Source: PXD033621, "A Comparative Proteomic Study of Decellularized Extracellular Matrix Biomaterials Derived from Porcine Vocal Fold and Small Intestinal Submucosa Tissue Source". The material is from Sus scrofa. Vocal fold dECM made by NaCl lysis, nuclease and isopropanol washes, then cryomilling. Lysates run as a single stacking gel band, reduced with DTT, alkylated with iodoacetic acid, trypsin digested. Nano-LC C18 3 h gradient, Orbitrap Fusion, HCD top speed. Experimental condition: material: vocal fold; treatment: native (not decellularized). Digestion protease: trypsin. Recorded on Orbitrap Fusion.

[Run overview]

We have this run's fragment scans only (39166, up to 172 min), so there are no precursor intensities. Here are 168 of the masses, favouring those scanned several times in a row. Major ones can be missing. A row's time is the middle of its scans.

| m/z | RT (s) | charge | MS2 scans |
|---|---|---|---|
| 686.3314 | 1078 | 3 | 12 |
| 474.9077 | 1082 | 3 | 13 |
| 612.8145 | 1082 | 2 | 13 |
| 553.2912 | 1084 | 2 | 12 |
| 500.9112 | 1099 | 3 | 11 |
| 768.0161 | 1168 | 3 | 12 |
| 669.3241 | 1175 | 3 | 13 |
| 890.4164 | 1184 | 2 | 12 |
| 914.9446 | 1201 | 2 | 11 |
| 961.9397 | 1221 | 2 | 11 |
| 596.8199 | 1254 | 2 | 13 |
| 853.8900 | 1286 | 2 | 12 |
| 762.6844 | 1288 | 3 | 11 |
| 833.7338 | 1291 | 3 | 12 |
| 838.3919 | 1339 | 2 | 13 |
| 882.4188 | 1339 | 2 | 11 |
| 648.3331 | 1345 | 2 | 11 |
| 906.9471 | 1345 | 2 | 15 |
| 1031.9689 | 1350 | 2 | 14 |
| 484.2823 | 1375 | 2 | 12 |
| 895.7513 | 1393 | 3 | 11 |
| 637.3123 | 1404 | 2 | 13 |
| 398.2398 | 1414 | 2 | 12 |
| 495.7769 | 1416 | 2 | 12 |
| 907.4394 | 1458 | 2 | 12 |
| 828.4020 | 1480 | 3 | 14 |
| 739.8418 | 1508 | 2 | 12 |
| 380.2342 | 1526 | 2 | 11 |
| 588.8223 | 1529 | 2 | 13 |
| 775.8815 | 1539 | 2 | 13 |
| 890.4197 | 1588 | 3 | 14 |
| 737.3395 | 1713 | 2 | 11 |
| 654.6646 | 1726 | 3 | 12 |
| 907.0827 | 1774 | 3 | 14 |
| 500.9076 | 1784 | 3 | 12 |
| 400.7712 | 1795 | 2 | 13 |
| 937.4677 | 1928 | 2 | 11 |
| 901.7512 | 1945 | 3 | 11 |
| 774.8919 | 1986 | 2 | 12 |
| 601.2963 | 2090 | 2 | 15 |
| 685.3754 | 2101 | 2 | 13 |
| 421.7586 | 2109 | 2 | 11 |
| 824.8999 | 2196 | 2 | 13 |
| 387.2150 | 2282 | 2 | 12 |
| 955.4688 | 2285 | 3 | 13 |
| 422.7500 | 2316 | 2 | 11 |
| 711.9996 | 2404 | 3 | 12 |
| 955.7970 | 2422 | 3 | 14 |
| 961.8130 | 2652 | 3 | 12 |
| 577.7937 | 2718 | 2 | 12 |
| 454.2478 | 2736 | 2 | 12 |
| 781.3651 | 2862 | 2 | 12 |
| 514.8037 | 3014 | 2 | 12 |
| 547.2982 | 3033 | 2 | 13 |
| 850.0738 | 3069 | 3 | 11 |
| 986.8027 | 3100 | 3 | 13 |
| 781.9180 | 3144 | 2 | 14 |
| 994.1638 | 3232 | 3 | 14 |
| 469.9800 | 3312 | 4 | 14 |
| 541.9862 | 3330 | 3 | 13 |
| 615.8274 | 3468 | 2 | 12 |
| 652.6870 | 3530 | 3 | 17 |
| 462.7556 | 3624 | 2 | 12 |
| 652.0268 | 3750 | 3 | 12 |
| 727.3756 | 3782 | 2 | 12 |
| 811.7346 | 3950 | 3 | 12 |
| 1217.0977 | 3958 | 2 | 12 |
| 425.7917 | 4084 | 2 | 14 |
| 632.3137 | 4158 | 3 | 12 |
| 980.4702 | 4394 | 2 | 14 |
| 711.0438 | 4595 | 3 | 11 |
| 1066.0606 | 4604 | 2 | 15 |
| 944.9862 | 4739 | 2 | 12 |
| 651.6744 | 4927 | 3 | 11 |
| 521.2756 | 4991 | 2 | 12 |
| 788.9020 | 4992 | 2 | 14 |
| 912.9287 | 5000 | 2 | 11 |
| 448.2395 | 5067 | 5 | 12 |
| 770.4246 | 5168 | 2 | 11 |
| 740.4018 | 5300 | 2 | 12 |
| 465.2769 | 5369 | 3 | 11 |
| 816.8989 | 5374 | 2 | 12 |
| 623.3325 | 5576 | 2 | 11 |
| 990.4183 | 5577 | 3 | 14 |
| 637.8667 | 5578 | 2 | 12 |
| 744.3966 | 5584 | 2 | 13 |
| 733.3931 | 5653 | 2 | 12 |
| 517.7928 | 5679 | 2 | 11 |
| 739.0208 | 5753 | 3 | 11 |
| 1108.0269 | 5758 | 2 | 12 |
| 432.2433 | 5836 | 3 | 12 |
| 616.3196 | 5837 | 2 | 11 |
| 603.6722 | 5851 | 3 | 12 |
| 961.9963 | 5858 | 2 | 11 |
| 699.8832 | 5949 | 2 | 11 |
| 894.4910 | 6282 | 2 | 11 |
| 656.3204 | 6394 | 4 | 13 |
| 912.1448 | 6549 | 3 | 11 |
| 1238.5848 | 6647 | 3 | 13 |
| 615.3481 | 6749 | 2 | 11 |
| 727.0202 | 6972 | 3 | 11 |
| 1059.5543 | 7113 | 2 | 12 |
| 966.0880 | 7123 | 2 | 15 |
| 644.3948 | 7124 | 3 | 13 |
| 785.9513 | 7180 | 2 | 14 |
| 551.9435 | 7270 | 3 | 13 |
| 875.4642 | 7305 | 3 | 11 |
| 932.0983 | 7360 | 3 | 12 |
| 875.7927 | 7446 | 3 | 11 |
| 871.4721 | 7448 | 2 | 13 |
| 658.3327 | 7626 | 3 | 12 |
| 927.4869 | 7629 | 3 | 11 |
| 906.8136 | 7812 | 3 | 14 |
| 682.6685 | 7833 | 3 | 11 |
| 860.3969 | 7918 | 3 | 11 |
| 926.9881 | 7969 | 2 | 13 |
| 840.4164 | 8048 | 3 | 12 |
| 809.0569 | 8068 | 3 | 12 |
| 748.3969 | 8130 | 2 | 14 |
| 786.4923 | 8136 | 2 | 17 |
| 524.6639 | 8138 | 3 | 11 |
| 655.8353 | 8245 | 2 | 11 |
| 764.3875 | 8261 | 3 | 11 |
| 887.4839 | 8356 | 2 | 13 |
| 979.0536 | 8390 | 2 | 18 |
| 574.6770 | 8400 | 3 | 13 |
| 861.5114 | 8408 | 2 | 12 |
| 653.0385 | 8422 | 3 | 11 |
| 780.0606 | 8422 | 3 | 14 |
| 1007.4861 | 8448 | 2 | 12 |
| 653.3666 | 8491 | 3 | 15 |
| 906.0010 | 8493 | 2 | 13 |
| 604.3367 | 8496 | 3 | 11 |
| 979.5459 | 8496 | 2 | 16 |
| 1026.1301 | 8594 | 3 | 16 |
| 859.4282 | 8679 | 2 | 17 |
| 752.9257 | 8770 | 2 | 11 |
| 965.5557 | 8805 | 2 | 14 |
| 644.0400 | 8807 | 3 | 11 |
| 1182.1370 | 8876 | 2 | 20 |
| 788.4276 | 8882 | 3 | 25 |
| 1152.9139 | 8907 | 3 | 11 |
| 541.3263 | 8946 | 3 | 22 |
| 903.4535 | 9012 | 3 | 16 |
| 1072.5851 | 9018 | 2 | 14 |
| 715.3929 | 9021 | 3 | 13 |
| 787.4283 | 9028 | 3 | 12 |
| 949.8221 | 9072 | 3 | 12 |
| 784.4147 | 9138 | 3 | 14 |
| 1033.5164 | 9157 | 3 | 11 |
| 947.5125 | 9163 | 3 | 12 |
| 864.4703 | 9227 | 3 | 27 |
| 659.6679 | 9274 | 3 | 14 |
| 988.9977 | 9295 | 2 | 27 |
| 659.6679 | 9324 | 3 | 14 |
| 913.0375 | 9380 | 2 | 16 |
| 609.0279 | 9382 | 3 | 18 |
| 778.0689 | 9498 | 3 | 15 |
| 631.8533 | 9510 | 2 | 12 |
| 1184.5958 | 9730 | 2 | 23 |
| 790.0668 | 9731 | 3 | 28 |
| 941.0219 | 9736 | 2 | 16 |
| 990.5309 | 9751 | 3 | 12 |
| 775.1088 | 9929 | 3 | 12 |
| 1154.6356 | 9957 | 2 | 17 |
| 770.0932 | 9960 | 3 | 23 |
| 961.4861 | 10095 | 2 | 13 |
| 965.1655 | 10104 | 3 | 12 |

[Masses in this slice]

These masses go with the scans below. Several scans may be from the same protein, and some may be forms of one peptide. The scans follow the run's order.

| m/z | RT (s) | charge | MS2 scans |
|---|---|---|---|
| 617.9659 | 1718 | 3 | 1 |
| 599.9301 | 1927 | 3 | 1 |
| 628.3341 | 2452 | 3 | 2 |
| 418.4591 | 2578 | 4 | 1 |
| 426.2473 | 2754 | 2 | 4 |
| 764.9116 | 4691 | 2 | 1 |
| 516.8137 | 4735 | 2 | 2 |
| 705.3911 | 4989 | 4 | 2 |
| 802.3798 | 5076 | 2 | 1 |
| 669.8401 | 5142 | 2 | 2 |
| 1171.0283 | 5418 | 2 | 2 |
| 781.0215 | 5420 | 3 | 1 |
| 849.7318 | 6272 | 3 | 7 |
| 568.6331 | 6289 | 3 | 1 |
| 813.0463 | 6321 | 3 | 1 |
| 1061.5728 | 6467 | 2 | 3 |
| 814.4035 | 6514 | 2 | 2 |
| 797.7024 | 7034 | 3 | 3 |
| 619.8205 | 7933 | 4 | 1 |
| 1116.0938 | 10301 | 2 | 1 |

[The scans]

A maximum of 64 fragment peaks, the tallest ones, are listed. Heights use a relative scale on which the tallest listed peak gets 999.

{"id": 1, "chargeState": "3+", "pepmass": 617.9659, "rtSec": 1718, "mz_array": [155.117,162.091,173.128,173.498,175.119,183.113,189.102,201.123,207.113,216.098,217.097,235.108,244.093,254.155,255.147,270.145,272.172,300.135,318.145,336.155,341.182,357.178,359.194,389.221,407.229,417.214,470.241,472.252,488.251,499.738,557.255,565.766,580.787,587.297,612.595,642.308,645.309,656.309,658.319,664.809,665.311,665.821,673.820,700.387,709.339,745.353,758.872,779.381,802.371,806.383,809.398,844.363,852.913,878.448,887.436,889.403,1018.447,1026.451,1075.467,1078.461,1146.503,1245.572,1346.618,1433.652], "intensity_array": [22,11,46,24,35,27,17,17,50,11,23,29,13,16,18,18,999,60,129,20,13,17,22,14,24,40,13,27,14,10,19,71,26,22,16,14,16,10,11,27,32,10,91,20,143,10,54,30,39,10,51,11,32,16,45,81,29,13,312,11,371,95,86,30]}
Assignments: y1 175.119; y2 272.172; y11^2+ 580.787; y12^2+ 645.309; y13^2+ 673.820; y14^2+ 709.339; y15^2+ 758.872; y16^2+ 809.398; y17^2+ 852.913; b2 235.108; b3 336.155; y2-17 255.147; y13-18^2+ 664.809; y13-17^2+ 665.311; b2-18 217.097; b3-18 318.145; b4-18 417.214; b5-18 488.251; a2 207.113; internal-TV-28 173.128; internal-TV-18 183.113; internal-TV 201.123; internal-GSA 216.098; internal-VAGE 357.178; internal-STVA 359.194; internal-DTVR 472.252
Match: FSTVAGESGSADTVRDPR (confidence 99%)
Protein: Catalase (CAT, O62839)

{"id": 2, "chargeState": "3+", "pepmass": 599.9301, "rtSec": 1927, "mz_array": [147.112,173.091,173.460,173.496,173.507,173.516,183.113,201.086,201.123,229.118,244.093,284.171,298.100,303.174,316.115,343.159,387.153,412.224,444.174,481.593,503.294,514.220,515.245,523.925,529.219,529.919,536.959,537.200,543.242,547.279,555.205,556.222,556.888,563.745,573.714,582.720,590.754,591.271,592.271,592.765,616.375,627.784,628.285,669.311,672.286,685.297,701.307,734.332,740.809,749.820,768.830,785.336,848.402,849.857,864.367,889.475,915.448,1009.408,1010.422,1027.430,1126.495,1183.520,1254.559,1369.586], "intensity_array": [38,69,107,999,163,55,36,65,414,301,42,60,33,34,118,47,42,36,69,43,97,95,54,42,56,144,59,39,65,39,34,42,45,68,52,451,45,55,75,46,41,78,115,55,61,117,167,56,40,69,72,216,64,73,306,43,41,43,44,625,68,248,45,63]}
Assignments: y1 147.112; y2 284.171; y3 412.224; y5 701.307; y6 864.367; y7 1027.430; y7^2+ 514.220; y8 1126.495; y8^2+ 563.745; y9 1183.520; y9^2+ 592.271; y10 1254.559; y10^2+ 627.784; y11 1369.586; y11^2+ 685.297; y12^2+ 749.820; y13^2+ 785.336; y14^2+ 849.857; b2 229.118; b7 672.286; y12-18^2+ 740.809; a2 201.123; internal-EA-28 173.091; internal-EA 201.086; internal-DAG 244.093; internal-AED 316.115; internal-DAGV 343.159; internal-AEDA 387.153; y10^2+ iso1 628.285
Match: VEAEDAGVYYC[Carboxymethyl]QQHK (confidence 99%)
Protein: Ig-like domain-containing protein (A0A4X1SL55)

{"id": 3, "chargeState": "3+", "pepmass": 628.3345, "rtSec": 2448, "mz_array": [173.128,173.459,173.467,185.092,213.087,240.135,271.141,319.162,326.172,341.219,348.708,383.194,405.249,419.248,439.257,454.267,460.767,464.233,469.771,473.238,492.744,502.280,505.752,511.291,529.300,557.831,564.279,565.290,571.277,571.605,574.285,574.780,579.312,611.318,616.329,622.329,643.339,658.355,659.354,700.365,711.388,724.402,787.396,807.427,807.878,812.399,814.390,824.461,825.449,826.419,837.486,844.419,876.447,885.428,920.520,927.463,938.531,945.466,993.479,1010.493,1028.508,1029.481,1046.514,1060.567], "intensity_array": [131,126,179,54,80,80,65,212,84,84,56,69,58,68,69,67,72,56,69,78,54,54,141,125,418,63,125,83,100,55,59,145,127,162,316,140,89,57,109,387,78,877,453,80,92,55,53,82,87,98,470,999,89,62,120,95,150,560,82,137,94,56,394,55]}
Assignments: y3 319.162; y5 529.300; y6 643.339; y7 700.365; y8 787.396; y9 844.419; y10 945.466; y10^2+ 473.238; y11 1046.514; b3 271.141; b6 611.318; b7 724.402; b8 837.486; b8^2+ 419.248; b9 938.531; b9^2+ 469.771; y5-18 511.291; y10-18 927.463; y10-18^2+ 464.233; y11-18 1028.508; y11-17 1029.481; b5-17^2+ 240.135; b9-18 920.520; b9-18^2+ 460.767; p-18^3+ 622.329; internal-PD-28 185.092; internal-PD 213.087; internal-PDI 326.172; internal-PIGD 383.194; internal-PDIL 439.257; internal-KPDI 454.267
Match: AAQKPDILTTGSGNPIGDK (confidence 99%)
Protein: Catalase (CAT, O62839)

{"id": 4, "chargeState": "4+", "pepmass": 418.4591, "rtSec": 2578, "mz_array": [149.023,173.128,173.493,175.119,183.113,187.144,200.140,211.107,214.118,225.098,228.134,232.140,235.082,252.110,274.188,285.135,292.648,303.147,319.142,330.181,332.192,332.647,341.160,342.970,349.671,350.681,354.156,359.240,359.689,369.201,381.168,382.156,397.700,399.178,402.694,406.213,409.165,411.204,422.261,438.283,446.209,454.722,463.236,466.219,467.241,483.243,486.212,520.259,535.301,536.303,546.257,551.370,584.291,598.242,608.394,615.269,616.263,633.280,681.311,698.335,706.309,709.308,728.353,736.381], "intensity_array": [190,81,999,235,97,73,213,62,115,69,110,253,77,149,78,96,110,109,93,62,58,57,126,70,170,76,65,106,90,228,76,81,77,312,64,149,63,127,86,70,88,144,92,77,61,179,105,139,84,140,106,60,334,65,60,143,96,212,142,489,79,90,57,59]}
Assignments: y1 175.119; y2 232.140; y3 369.201; y4 483.243; y5 584.291; y5^2+ 292.648; y6 698.335; y6^2+ 349.671; y7^2+ 406.213; y8^2+ 463.236; b3 399.178; b5 633.280; y4-17 466.219; y6-17 681.311; y6-17^2+ 341.160; y7-17^2+ 397.700; y8-17^2+ 454.722; b3-18 381.168; b3-17 382.156; b5-18 615.269; b6-18 728.353; internal-LN-28 200.140; internal-LN 228.134; internal-NH 252.110; internal-HF 285.135; internal-NHFS 486.212
Match: FNHFSLNLNTNHGR (confidence 99%)
Protein: Glucose-6-phosphate isomerase (GPI, P08059)

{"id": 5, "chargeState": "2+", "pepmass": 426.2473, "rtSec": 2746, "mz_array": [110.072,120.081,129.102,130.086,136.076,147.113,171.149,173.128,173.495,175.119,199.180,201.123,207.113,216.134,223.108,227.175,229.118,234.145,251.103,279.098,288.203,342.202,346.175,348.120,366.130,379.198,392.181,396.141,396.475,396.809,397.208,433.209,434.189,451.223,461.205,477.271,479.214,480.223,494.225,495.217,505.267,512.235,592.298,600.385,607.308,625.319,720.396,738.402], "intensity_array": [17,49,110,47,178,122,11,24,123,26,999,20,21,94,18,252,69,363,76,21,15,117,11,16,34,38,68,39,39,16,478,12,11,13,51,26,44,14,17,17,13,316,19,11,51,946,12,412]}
Assignments: y1 147.113; y2 234.145; y3 397.208; y4 512.235; y5 625.319; y6 738.402; b2 227.175; y1-18 129.102; y1-17 130.086; y2-18 216.134; y3-18 379.198; y4-18 494.225; y5-18 607.308; y6-18 720.396; a2 199.180; internal-LD-28 201.123; internal-YS-28 223.108; internal-LD 229.118; internal-YS 251.103; internal-DY 279.098; internal-LLD 342.202; internal-DYS-18 348.120; internal-DYS 366.130; internal-LDY 392.181; internal-LDYS 479.214; internal-LLDY 505.267; Y immonium 136.076
Match: ILLDYSK (confidence 99%)
Protein: Glucose-6-phosphate isomerase (GPI, P08059)

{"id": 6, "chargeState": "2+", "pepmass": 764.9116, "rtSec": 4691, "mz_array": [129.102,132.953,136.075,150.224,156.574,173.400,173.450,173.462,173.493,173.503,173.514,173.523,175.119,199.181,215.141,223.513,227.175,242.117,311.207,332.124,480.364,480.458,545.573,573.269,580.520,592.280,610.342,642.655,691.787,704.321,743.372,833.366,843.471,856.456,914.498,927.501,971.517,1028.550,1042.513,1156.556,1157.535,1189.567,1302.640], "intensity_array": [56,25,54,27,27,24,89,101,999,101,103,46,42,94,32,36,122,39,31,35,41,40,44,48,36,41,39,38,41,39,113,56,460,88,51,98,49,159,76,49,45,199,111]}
Assignments: y1 175.119; y8 843.471; y9 914.498; y10 971.517; y11 1028.550; y12 1189.567; y13 1302.640; b2 227.175; a2 199.181
Match: LLLC[Carboxymethyl]GGAPLSAATQR (confidence 99%)
Protein: long-chain-fatty-acid--CoA ligase (A0A8D0NE76)
Probable co-eluting peptide: TGSENDALYEYLR, 2+, precursor 765.86. Ions: y5 743.372; y6 856.456; y8 1042.513; y9 1156.556

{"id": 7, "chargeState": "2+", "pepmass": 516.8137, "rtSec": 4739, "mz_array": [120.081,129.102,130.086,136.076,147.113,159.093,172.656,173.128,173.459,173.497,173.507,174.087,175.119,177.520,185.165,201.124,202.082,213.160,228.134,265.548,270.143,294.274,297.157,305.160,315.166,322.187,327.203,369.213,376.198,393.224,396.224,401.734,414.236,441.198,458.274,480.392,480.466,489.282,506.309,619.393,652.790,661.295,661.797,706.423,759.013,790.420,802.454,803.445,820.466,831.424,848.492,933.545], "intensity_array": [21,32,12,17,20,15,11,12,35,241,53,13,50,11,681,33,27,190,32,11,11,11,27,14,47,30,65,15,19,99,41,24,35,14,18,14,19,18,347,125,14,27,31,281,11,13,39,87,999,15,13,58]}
Assignments: y1 175.119; y2 322.187; y3 393.224; y4 506.309; y5 619.393; y6 706.423; y7 820.466; y8 933.545; b2 213.160; b3 327.203; b4 414.236; y2-17 305.160; y3-17 376.198; y4-17 489.282; y7-18 802.454; y7-17 803.445; y7-18^2+ 401.734; y8-18^2+ 458.274; b4-18 396.224; a2 185.165; internal-SI-28 173.128; internal-NS-28 174.087; internal-SI 201.124; internal-NS 202.082; internal-IN 228.134; internal-INS-18 297.157; internal-INS 315.166; F immonium 120.081
Match: VINSILAFR (confidence 99%)
Protein: Aminoacylase-1 (ACY1, P37111)

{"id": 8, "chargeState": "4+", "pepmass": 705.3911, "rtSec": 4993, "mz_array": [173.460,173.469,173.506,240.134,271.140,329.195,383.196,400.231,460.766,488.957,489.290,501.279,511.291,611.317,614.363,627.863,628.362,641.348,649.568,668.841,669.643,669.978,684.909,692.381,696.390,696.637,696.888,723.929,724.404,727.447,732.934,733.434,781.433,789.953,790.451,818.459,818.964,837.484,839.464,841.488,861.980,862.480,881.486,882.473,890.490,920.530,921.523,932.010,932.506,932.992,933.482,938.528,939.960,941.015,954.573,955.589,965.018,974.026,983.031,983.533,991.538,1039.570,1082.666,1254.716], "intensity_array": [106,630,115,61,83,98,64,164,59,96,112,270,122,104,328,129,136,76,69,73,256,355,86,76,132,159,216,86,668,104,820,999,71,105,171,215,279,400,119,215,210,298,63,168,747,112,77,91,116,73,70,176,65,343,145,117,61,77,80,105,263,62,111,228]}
Relative to scan 3, this peptide measures about 935.55 Da heavier. Recurring here: scan 3's b3, b6, b7, b8 and b9. Moved by the same mass, divided by the ion's charge: that scan's y3 to 1254.716 (y12 here), y10^2+ to 941.015 (y19^2+ here).
Assignments: y3 329.195; y4 400.231; y5 501.279; y6 614.363; y7 727.447; y8 841.488; y9 954.573; y10 1082.666; y12 1254.716; y12^2+ 627.863; y14^2+ 732.934; y14^3+ 488.957; y15^2+ 789.953; y16^2+ 818.459; y17^2+ 861.980; y18^2+ 890.490; y19^2+ 941.015; y20^2+ 991.538; b3 271.140; b6 611.317; b7 724.404; b8 837.484; b9 938.528; b10 1039.570; b19^2+ 932.992; y14-18^2+ 723.929; y15-17^2+ 781.433; y18-18^2+ 881.486; y19-18^2+ 932.010; y19-17^2+ 932.506; y20-17^2+ 983.031; b5-17^2+ 240.134; b9-18^2+ 460.766; b10-18^2+ 511.291; b14-18^2+ 668.841; internal-PIGD 383.196; internal-PDILTT 641.348; y14^3+ iso1 489.290; y12^2+ iso1 628.362; y14^2+ iso1 733.434; y15^2+ iso1 790.451; y16^2+ iso1 818.964; y17^2+ iso1 862.480; y20-17^2+ iso1 983.533
Match: AAQKPDILTTGSGNPIGDKLNILTAGPR (confidence 99%)
Protein: Catalase (CAT, O62839)

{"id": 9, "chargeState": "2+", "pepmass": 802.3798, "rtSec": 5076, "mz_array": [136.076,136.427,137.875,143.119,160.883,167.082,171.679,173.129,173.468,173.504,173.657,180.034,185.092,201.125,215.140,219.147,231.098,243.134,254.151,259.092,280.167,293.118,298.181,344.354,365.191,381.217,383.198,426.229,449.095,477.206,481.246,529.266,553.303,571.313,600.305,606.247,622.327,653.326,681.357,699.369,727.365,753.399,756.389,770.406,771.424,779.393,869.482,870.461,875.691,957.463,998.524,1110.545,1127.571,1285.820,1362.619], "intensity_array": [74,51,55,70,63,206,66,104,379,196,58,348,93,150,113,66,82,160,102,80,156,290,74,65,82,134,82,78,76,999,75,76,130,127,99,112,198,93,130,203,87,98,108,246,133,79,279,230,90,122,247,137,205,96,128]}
Assignments: y1 180.034; y2 293.118; y4 477.206; y5 606.247; b6 571.313; b7 699.369; b8 770.406; b9 869.482; b10 998.524; b11 1127.571; b3-18 254.151; b4-18 383.198; b6-18 553.303; b7-18 681.357; b11-17 1110.545; a2 143.119; internal-PS-18 167.082; internal-VT-28 173.129; internal-PS 185.092; internal-VT 201.125; internal-TE 231.098; internal-EE 259.092; internal-PSI-18 280.167; internal-PSI 298.181
Match: AVTEGIQAVEEPSIC[Carboxymethyl] (confidence 99%)
Protein: NADH-ubiquinone oxidoreductase 75 kDa subunit, mitochondrial (NDUFS1, A0A8D1AAL8)

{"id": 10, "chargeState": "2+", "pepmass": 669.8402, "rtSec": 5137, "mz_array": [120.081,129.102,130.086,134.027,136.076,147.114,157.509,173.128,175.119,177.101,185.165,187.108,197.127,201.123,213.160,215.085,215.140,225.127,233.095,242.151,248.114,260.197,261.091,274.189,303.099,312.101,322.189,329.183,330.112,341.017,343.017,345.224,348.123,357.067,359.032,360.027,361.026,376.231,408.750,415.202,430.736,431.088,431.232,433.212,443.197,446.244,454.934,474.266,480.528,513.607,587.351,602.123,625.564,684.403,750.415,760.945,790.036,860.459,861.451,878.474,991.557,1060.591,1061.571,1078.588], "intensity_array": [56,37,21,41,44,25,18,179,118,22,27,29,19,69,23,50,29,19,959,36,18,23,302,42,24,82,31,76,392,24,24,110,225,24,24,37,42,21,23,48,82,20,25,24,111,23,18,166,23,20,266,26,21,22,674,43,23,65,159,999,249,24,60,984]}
Assignments: y1 175.119; y2 274.189; y3 345.224; y4 474.266; y5 587.351; y6 750.415; y7 878.474; y8 991.557; y9 1078.588; b2 261.091; b3 348.123; y7-18 860.459; y7-17 861.451; y7-18^2+ 430.736; y9-17 1061.571; b3-18 330.112; b4-18 443.197; a1 134.027; a2 233.095; internal-SI-28 173.128; internal-VS 187.108; internal-SI 201.123; internal-IQ 242.151; internal-SIQ 329.183; Y immonium 136.076
Match: C[Carboxymethyl]VSIQYLEAVR (confidence 99%)
Protein: Aminoacylase-1 (ACY1, P37111)

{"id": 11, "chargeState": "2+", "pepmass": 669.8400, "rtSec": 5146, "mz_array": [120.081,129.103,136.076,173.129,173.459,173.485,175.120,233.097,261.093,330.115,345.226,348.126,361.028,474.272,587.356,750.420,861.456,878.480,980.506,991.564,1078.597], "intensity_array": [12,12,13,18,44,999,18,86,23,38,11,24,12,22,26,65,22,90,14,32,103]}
The same precursor as scan 10 and at about the same time. The peaks in common include scan 10's y1, y3, y4, y5, y6, y7, y8 and y9.
Assignments: y1 175.120; y3 345.226; y4 474.272; y5 587.356; y6 750.420; y7 878.480; y8 991.564; y9 1078.597; b2 261.093; b3 348.126; y7-17 861.456; b3-18 330.115; a2 233.097; Y immonium 136.076
Match: C[Carboxymethyl]VSIQYLEAVR (confidence 99%)
Protein: Aminoacylase-1 (ACY1, P37111)

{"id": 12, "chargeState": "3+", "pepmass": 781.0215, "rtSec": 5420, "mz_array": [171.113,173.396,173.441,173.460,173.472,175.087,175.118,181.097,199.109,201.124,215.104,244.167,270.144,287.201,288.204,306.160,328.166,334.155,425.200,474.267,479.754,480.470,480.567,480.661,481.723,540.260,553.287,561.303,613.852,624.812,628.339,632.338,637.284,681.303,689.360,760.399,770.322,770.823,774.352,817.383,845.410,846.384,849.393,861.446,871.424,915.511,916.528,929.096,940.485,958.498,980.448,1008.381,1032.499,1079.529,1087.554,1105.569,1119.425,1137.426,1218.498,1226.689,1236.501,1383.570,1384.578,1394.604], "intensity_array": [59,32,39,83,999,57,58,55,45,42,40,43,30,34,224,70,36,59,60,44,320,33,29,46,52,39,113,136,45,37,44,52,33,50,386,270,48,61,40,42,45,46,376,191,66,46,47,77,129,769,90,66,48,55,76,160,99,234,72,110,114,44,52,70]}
Assignments: y1 175.118; y2 288.204; y5 561.303; y6 632.338; y7 689.360; y8 760.399; y9 861.446; y10 958.498; y10^2+ 479.754; y11 1105.569; y11^2+ 553.287; b2 215.104; b9 1008.381; b10 1137.426; b11 1236.501; b12 1383.570; y10-18 940.485; y11-18 1087.554; b10-18 1119.425; b11-18 1218.498; internal-PT-28 171.113; internal-PT-18 181.097; internal-PT 199.109; internal-SL 201.124; internal-PTA 270.144; b12 iso1 1384.578
Match: VDSDSLC[Carboxymethyl]TEEVFPTAGAGTDLR (confidence 99%)
Protein: NADH-ubiquinone oxidoreductase 75 kDa subunit, mitochondrial (NDUFS1, A0A8D1AAL8)
Probable co-eluting peptide: HFSSLSGTYVEDAVPAFTPC[Carboxymethyl]R, 3+, precursor 781.36. Ions: y5 681.303; b8 817.383; y7 849.393; b9 980.448

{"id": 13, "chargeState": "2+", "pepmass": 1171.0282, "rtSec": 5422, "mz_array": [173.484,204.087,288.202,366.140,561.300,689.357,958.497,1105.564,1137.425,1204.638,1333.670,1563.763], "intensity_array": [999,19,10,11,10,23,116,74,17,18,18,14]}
Same neutral mass as scan 12, at another charge and at about the same time. The peaks in common include that scan's b10, y2, y5, y7, y10 and y11.
Assignments: y2 288.202; y5 561.300; y7 689.357; y10 958.497; y11 1105.564; y12 1204.638; y13 1333.670; y15 1563.763; b10 1137.425
Match: VDSDSLC[Carboxymethyl]TEEVFPTAGAGTDLR (confidence 90%)
Protein: NADH-ubiquinone oxidoreductase 75 kDa subunit, mitochondrial (NDUFS1, A0A8D1AAL8)

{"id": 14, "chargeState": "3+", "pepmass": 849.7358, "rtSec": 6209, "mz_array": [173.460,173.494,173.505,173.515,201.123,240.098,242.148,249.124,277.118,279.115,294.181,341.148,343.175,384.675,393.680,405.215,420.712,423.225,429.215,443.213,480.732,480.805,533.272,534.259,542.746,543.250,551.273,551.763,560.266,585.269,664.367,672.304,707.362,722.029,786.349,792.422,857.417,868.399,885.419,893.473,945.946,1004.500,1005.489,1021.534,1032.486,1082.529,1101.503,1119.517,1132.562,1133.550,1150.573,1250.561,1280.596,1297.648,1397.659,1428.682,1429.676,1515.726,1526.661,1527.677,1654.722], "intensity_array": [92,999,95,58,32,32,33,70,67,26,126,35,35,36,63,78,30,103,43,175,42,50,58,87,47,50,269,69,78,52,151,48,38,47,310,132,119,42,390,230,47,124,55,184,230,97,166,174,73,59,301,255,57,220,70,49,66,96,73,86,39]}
Assignments: y2 294.181; y3 423.225; y4 551.273; y5 664.367; y6 792.422; y7 893.473; y8 1021.534; y9 1150.573; y10 1297.648; y11 1428.682; y12 1515.726; b3 343.175; b6 585.269; b7 672.304; b8 786.349; b8^2+ 393.680; b9 885.419; b9^2+ 443.213; b10 1032.486; b11 1119.517; b11^2+ 560.266; b12 1250.561; b14 1526.661; b15 1654.722; y3-18 405.215; y4-18 533.272; y4-17 534.259; y8-17 1004.500; y9-18 1132.562; y9-17 1133.550; y10-17 1280.596; b8-18^2+ 384.675; b9-17 868.399; b11-18 1101.503; a9 857.417; internal-QI 242.148; internal-FE-28 249.124; internal-FE 277.118; internal-MF 279.115; y11 iso1 1429.676
Match: RADGANSNVFSMFEQTQIQEFK (confidence 99%)
Protein: MYL2 (MYL2, Q8MHY0)

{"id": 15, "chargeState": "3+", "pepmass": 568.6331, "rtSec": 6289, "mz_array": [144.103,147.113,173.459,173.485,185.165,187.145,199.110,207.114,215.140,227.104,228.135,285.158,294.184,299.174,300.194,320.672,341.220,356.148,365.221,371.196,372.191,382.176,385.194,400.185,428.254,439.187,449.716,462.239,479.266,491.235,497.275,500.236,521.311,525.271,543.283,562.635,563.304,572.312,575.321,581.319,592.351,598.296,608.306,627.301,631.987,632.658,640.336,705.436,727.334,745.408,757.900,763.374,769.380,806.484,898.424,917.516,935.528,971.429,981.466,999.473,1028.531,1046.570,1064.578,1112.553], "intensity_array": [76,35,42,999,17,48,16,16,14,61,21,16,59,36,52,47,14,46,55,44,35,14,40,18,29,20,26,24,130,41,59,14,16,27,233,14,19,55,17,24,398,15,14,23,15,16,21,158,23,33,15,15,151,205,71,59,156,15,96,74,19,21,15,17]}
Assignments: y1 147.113; y2 294.184; y3 365.221; y4 479.266; y5 592.351; y6 705.436; y7 806.484; y8 935.528; y9 1064.578; y10^2+ 581.319; b2 300.194; b4 428.254; b5 543.283; b6 640.336; b6^2+ 320.672; b7 769.380; b7^2+ 385.194; b8 898.424; b8^2+ 449.716; b9 999.473; b9^2+ 500.236; b10 1112.553; y4-17 462.239; y5-17 575.321; y8-18 917.516; y9-18 1046.570; y10-18^2+ 572.312; b5-18 525.271; b9-18 981.466; b9-18^2+ 491.235; p-18^3+ 562.635; internal-TI-28 187.145; internal-PE-28 199.110; internal-TI 215.140; internal-PE 227.104; internal-LN 228.135; internal-LNA 299.174; internal-ILN 341.220; internal-PEE 356.148
Match: LK[Carboxymethyl]GADPEETILNAFK (confidence 75%)
Protein: MYL2 (MYL2, Q8MHY0), if the peptide is right

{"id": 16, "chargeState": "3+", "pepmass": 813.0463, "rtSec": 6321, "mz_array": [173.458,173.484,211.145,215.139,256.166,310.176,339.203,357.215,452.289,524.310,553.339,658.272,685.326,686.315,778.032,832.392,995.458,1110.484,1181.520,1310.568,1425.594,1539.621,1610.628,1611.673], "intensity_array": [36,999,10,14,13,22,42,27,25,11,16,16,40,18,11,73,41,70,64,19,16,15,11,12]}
Assignments: y2 310.176; y4 524.310; y5 685.326; y6 832.392; y7 995.458; y8 1110.484; y9 1181.520; y10 1310.568; y11 1425.594; y12 1539.621; b3 256.166; b4 357.215; b4-18 339.203; b5-18 452.289; b6-18 553.339
Match: AALTITGAQANDEADYFC[Carboxymethyl]TLYK (confidence 99%)
Protein: a variant or close relative of Ig-like domain-containing protein (A0A8D0NS20)

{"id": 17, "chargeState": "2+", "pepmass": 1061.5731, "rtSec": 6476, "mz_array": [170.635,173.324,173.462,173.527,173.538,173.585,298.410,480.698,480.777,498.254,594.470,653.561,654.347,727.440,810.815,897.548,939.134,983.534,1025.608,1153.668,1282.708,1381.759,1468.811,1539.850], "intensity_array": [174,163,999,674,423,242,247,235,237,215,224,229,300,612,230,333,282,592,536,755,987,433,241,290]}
Assignments: y7 727.440; y9 897.548; y11 1025.608; y13 1153.668; y14 1282.708; y16 1468.811; y17 1539.850; y21^2+ 983.534; b7 654.347
Match: GVPESLASVEGAGAGLPALDLAK (confidence 90%)
Protein: DDAH family member 2, ADMA-independent (DDAH2, A0A8D0QC41)

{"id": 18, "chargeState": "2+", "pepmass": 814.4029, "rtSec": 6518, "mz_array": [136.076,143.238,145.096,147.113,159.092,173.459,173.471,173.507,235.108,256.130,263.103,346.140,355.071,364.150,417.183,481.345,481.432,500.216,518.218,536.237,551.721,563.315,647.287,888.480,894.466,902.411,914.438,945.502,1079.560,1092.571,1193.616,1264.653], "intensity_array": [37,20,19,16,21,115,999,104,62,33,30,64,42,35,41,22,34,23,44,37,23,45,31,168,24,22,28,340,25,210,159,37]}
Assignments: y5 563.315; y8 888.480; y9 945.502; y10 1092.571; y11 1193.616; y12 1264.653; b2 263.103; b3 364.150; b5 536.237; b3-18 346.140; b4-18 417.183; a2 235.108
Match: DFTATFGPLDSLSTR (confidence 99%)
Protein: Pyruvate carboxylase (A0A8D1FAS8)

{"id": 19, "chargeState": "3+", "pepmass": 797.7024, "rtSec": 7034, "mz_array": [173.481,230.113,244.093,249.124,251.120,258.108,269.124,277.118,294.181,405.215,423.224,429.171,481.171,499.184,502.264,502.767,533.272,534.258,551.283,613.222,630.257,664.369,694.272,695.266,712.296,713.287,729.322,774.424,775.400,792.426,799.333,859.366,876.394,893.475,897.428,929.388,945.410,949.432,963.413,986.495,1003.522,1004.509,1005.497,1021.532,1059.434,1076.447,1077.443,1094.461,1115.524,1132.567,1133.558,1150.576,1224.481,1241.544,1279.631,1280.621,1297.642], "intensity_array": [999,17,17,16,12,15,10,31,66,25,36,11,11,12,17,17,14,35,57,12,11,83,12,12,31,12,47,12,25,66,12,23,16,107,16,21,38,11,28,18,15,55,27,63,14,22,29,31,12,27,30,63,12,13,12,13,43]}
Against scan 14, the neutral mass is about 156.10 Da lighter. The peaks in common include that scan's y3, y4, y5, y6, y7, y8, y9 and y10. Moved by the same mass: that scan's b6 to 429.171 (b5 here), b8 to 630.257 (b7 here), b9 to 729.322 (b8 here), b10 to 876.394 (b9 here), b11 to 963.413 (b10 here).
Assignments: y2 294.181; y3 423.224; y4 551.283; y5 664.369; y6 792.426; y7 893.475; y8 1021.532; y9 1150.576; y10 1297.642; b3 244.093; b5 429.171; b7 630.257; b8 729.322; b9 876.394; b10 963.413; b11 1094.461; y3-18 405.215; y4-18 533.272; y4-17 534.258; y6-18 774.424; y6-17 775.400; y8-18 1003.522; y8-17 1004.509; y8-18^2+ 502.264; y9-18 1132.567; y9-17 1133.558; y10-18 1279.631; y10-17 1280.621; b6-17 499.184; b7-17 613.222; b8-17 712.296; b9-17 859.366; b10-18 945.410; b11-18 1076.447; b11-17 1077.443; internal-QT 230.113; internal-FE-28 249.124; internal-EQ 258.108; internal-FE 277.118; y8-18^2+ iso1 502.767
Match: ADGANSNVFSMFEQTQIQEFK (confidence 99%)
Protein: MYL2 (MYL2, Q8MHY0)

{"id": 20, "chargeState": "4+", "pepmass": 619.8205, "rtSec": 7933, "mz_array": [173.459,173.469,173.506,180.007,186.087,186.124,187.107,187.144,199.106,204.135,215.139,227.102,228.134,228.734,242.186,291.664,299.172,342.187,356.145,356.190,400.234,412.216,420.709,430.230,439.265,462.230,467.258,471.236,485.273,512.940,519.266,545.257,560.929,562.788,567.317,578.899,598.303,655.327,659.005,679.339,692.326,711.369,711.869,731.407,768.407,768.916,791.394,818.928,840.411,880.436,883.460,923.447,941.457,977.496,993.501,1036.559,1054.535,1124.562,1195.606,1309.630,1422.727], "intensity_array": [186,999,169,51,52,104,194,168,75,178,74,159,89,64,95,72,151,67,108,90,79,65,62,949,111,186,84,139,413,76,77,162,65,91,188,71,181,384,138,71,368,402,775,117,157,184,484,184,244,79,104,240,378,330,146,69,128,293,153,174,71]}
Assignments: y2 204.135; y4 430.230; y5 545.257; y6 692.326; y7 791.394; y8 977.496; y9 1124.562; y9^2+ 562.788; y10 1195.606; y10^2+ 598.303; y11^2+ 655.327; y12 1422.727; y12^2+ 711.869; y13^2+ 768.407; y14^2+ 818.928; y15^2+ 883.460; b2 242.186; b5 485.273; b6^2+ 291.664; b7 711.369; b7^2+ 356.190; b8 840.411; b8^2+ 420.709; b9 941.457; b9^2+ 471.236; b10 1054.535; y2-18 186.124; y2-17 187.107; y4-18 412.216; b5-18 467.258; b9-18 923.447; b9-18^2+ 462.230; b10-17^2+ 519.266; internal-NA 186.087; internal-TI-28 187.144; internal-PE-28 199.106; internal-TI 215.139; internal-PE 227.102; internal-LN 228.134; internal-LNA 299.172; internal-PEE 356.145
Match: LKGADPEETILNAFK[Carboxymethyl]VFDPEGK (confidence 75%)
Protein: MYL2 (MYL2, Q8MHY0), if the peptide is right

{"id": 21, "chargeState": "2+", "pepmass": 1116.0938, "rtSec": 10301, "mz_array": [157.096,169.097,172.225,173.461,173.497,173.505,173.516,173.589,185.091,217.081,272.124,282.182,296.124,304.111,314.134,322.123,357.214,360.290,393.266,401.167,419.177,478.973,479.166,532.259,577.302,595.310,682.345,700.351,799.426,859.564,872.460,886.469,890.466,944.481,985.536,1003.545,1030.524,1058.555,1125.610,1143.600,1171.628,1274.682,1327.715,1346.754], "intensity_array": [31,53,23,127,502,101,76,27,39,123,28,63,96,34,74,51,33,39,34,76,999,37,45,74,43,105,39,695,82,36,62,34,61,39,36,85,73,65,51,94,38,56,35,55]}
Assignments: y3 322.123; y4 419.177; y5 532.259; y7 700.351; y8 799.426; b2 157.096; b3 272.124; b8 890.466; b9 1003.545; b12 1274.682; y2-18 217.081; y3-18 304.111; y4-18 401.167; y7-18 682.345; b8-18 872.460; b9-18 985.536; b11-18 1143.600; b13-18 1327.715; internal-PA 169.097; internal-PS 185.091; internal-PAL 282.182; internal-PSE-18 296.124; internal-PSE 314.134; internal-PALPSE 595.310
Match: GVDIYTQLLSALASVPALPSES (confidence 99%)
Protein: Aminoacylase-1 (ACY1, P37111)

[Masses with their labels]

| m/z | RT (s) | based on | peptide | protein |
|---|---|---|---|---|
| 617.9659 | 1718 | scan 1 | FSTVAGESGSADTVRDPR | CAT |
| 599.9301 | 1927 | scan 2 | VEAEDAGVYYC[Carboxymethyl]QQHK | Ig-like domain-containing protein (A0A4X1SL55) |
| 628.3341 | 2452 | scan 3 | AAQKPDILTTGSGNPIGDK | CAT |
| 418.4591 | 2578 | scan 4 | FNHFSLNLNTNHGR | GPI |
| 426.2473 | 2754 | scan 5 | ILLDYSK | GPI |
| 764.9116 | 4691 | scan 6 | LLLC[Carboxymethyl]GGAPLSAATQR | long-chain-fatty-acid--CoA ligase (A0A8D0NE76) |
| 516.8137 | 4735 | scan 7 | VINSILAFR | ACY1 |
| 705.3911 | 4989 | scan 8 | AAQKPDILTTGSGNPIGDKLNILTAGPR | CAT |
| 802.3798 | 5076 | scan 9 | AVTEGIQAVEEPSIC[Carboxymethyl] | NDUFS1 |
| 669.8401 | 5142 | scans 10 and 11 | C[Carboxymethyl]VSIQYLEAVR | ACY1 |
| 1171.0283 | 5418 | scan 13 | VDSDSLC[Carboxymethyl]TEEVFPTAGAGTDLR | NDUFS1 |
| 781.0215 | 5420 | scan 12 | VDSDSLC[Carboxymethyl]TEEVFPTAGAGTDLR | NDUFS1 |
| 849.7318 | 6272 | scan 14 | RADGANSNVFSMFEQTQIQEFK | MYL2 |
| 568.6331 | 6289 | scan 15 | LK[Carboxymethyl]GADPEETILNAFK (uncertain) | MYL2, if the peptide is right |
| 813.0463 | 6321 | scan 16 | AALTITGAQANDEADYFC[Carboxymethyl]TLYK | a variant or close relative of Ig-like domain-containing protein (A0A8D0NS20) |
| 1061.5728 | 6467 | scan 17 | GVPESLASVEGAGAGLPALDLAK | DDAH2 |
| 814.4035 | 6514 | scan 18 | DFTATFGPLDSLSTR | Pyruvate carboxylase (A0A8D1FAS8) |
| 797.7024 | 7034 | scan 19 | ADGANSNVFSMFEQTQIQEFK | MYL2 |
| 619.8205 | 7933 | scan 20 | LKGADPEETILNAFK[Carboxymethyl]VFDPEGK (uncertain) | MYL2, if the peptide is right |
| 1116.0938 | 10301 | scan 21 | GVDIYTQLLSALASVPALPSES | ACY1 |

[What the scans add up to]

- Scans 1, 3 and 8: 3 peptides of Catalase (CAT, O62839). These scans cover residues 20-47 and 113-130 of its 527 residues.
- Scans 4 and 5: 2 peptides of Glucose-6-phosphate isomerase (GPI, P08059). These scans cover residues 37-57 of its 558 residues.
- Scans 7, 10, 11 and 21: 3 peptides of Aminoacylase-1 (ACY1, P37111). These scans cover residues 116-126, 222-230 and 386-407 of its 407 residues.
- Scans 9, 12 and 13: 2 peptides of NADH-ubiquinone oxidoreductase 75 kDa subunit, mitochondrial (NDUFS1, A0A8D1AAL8). These scans cover residues 383-404 and 735-749 of its 749 residues.
- Scans 14 and 19: 2 peptides of MYL2 (MYL2, Q8MHY0). These scans cover residues 9-30 of its 166 residues. Scans 15 and 20 may belong here too.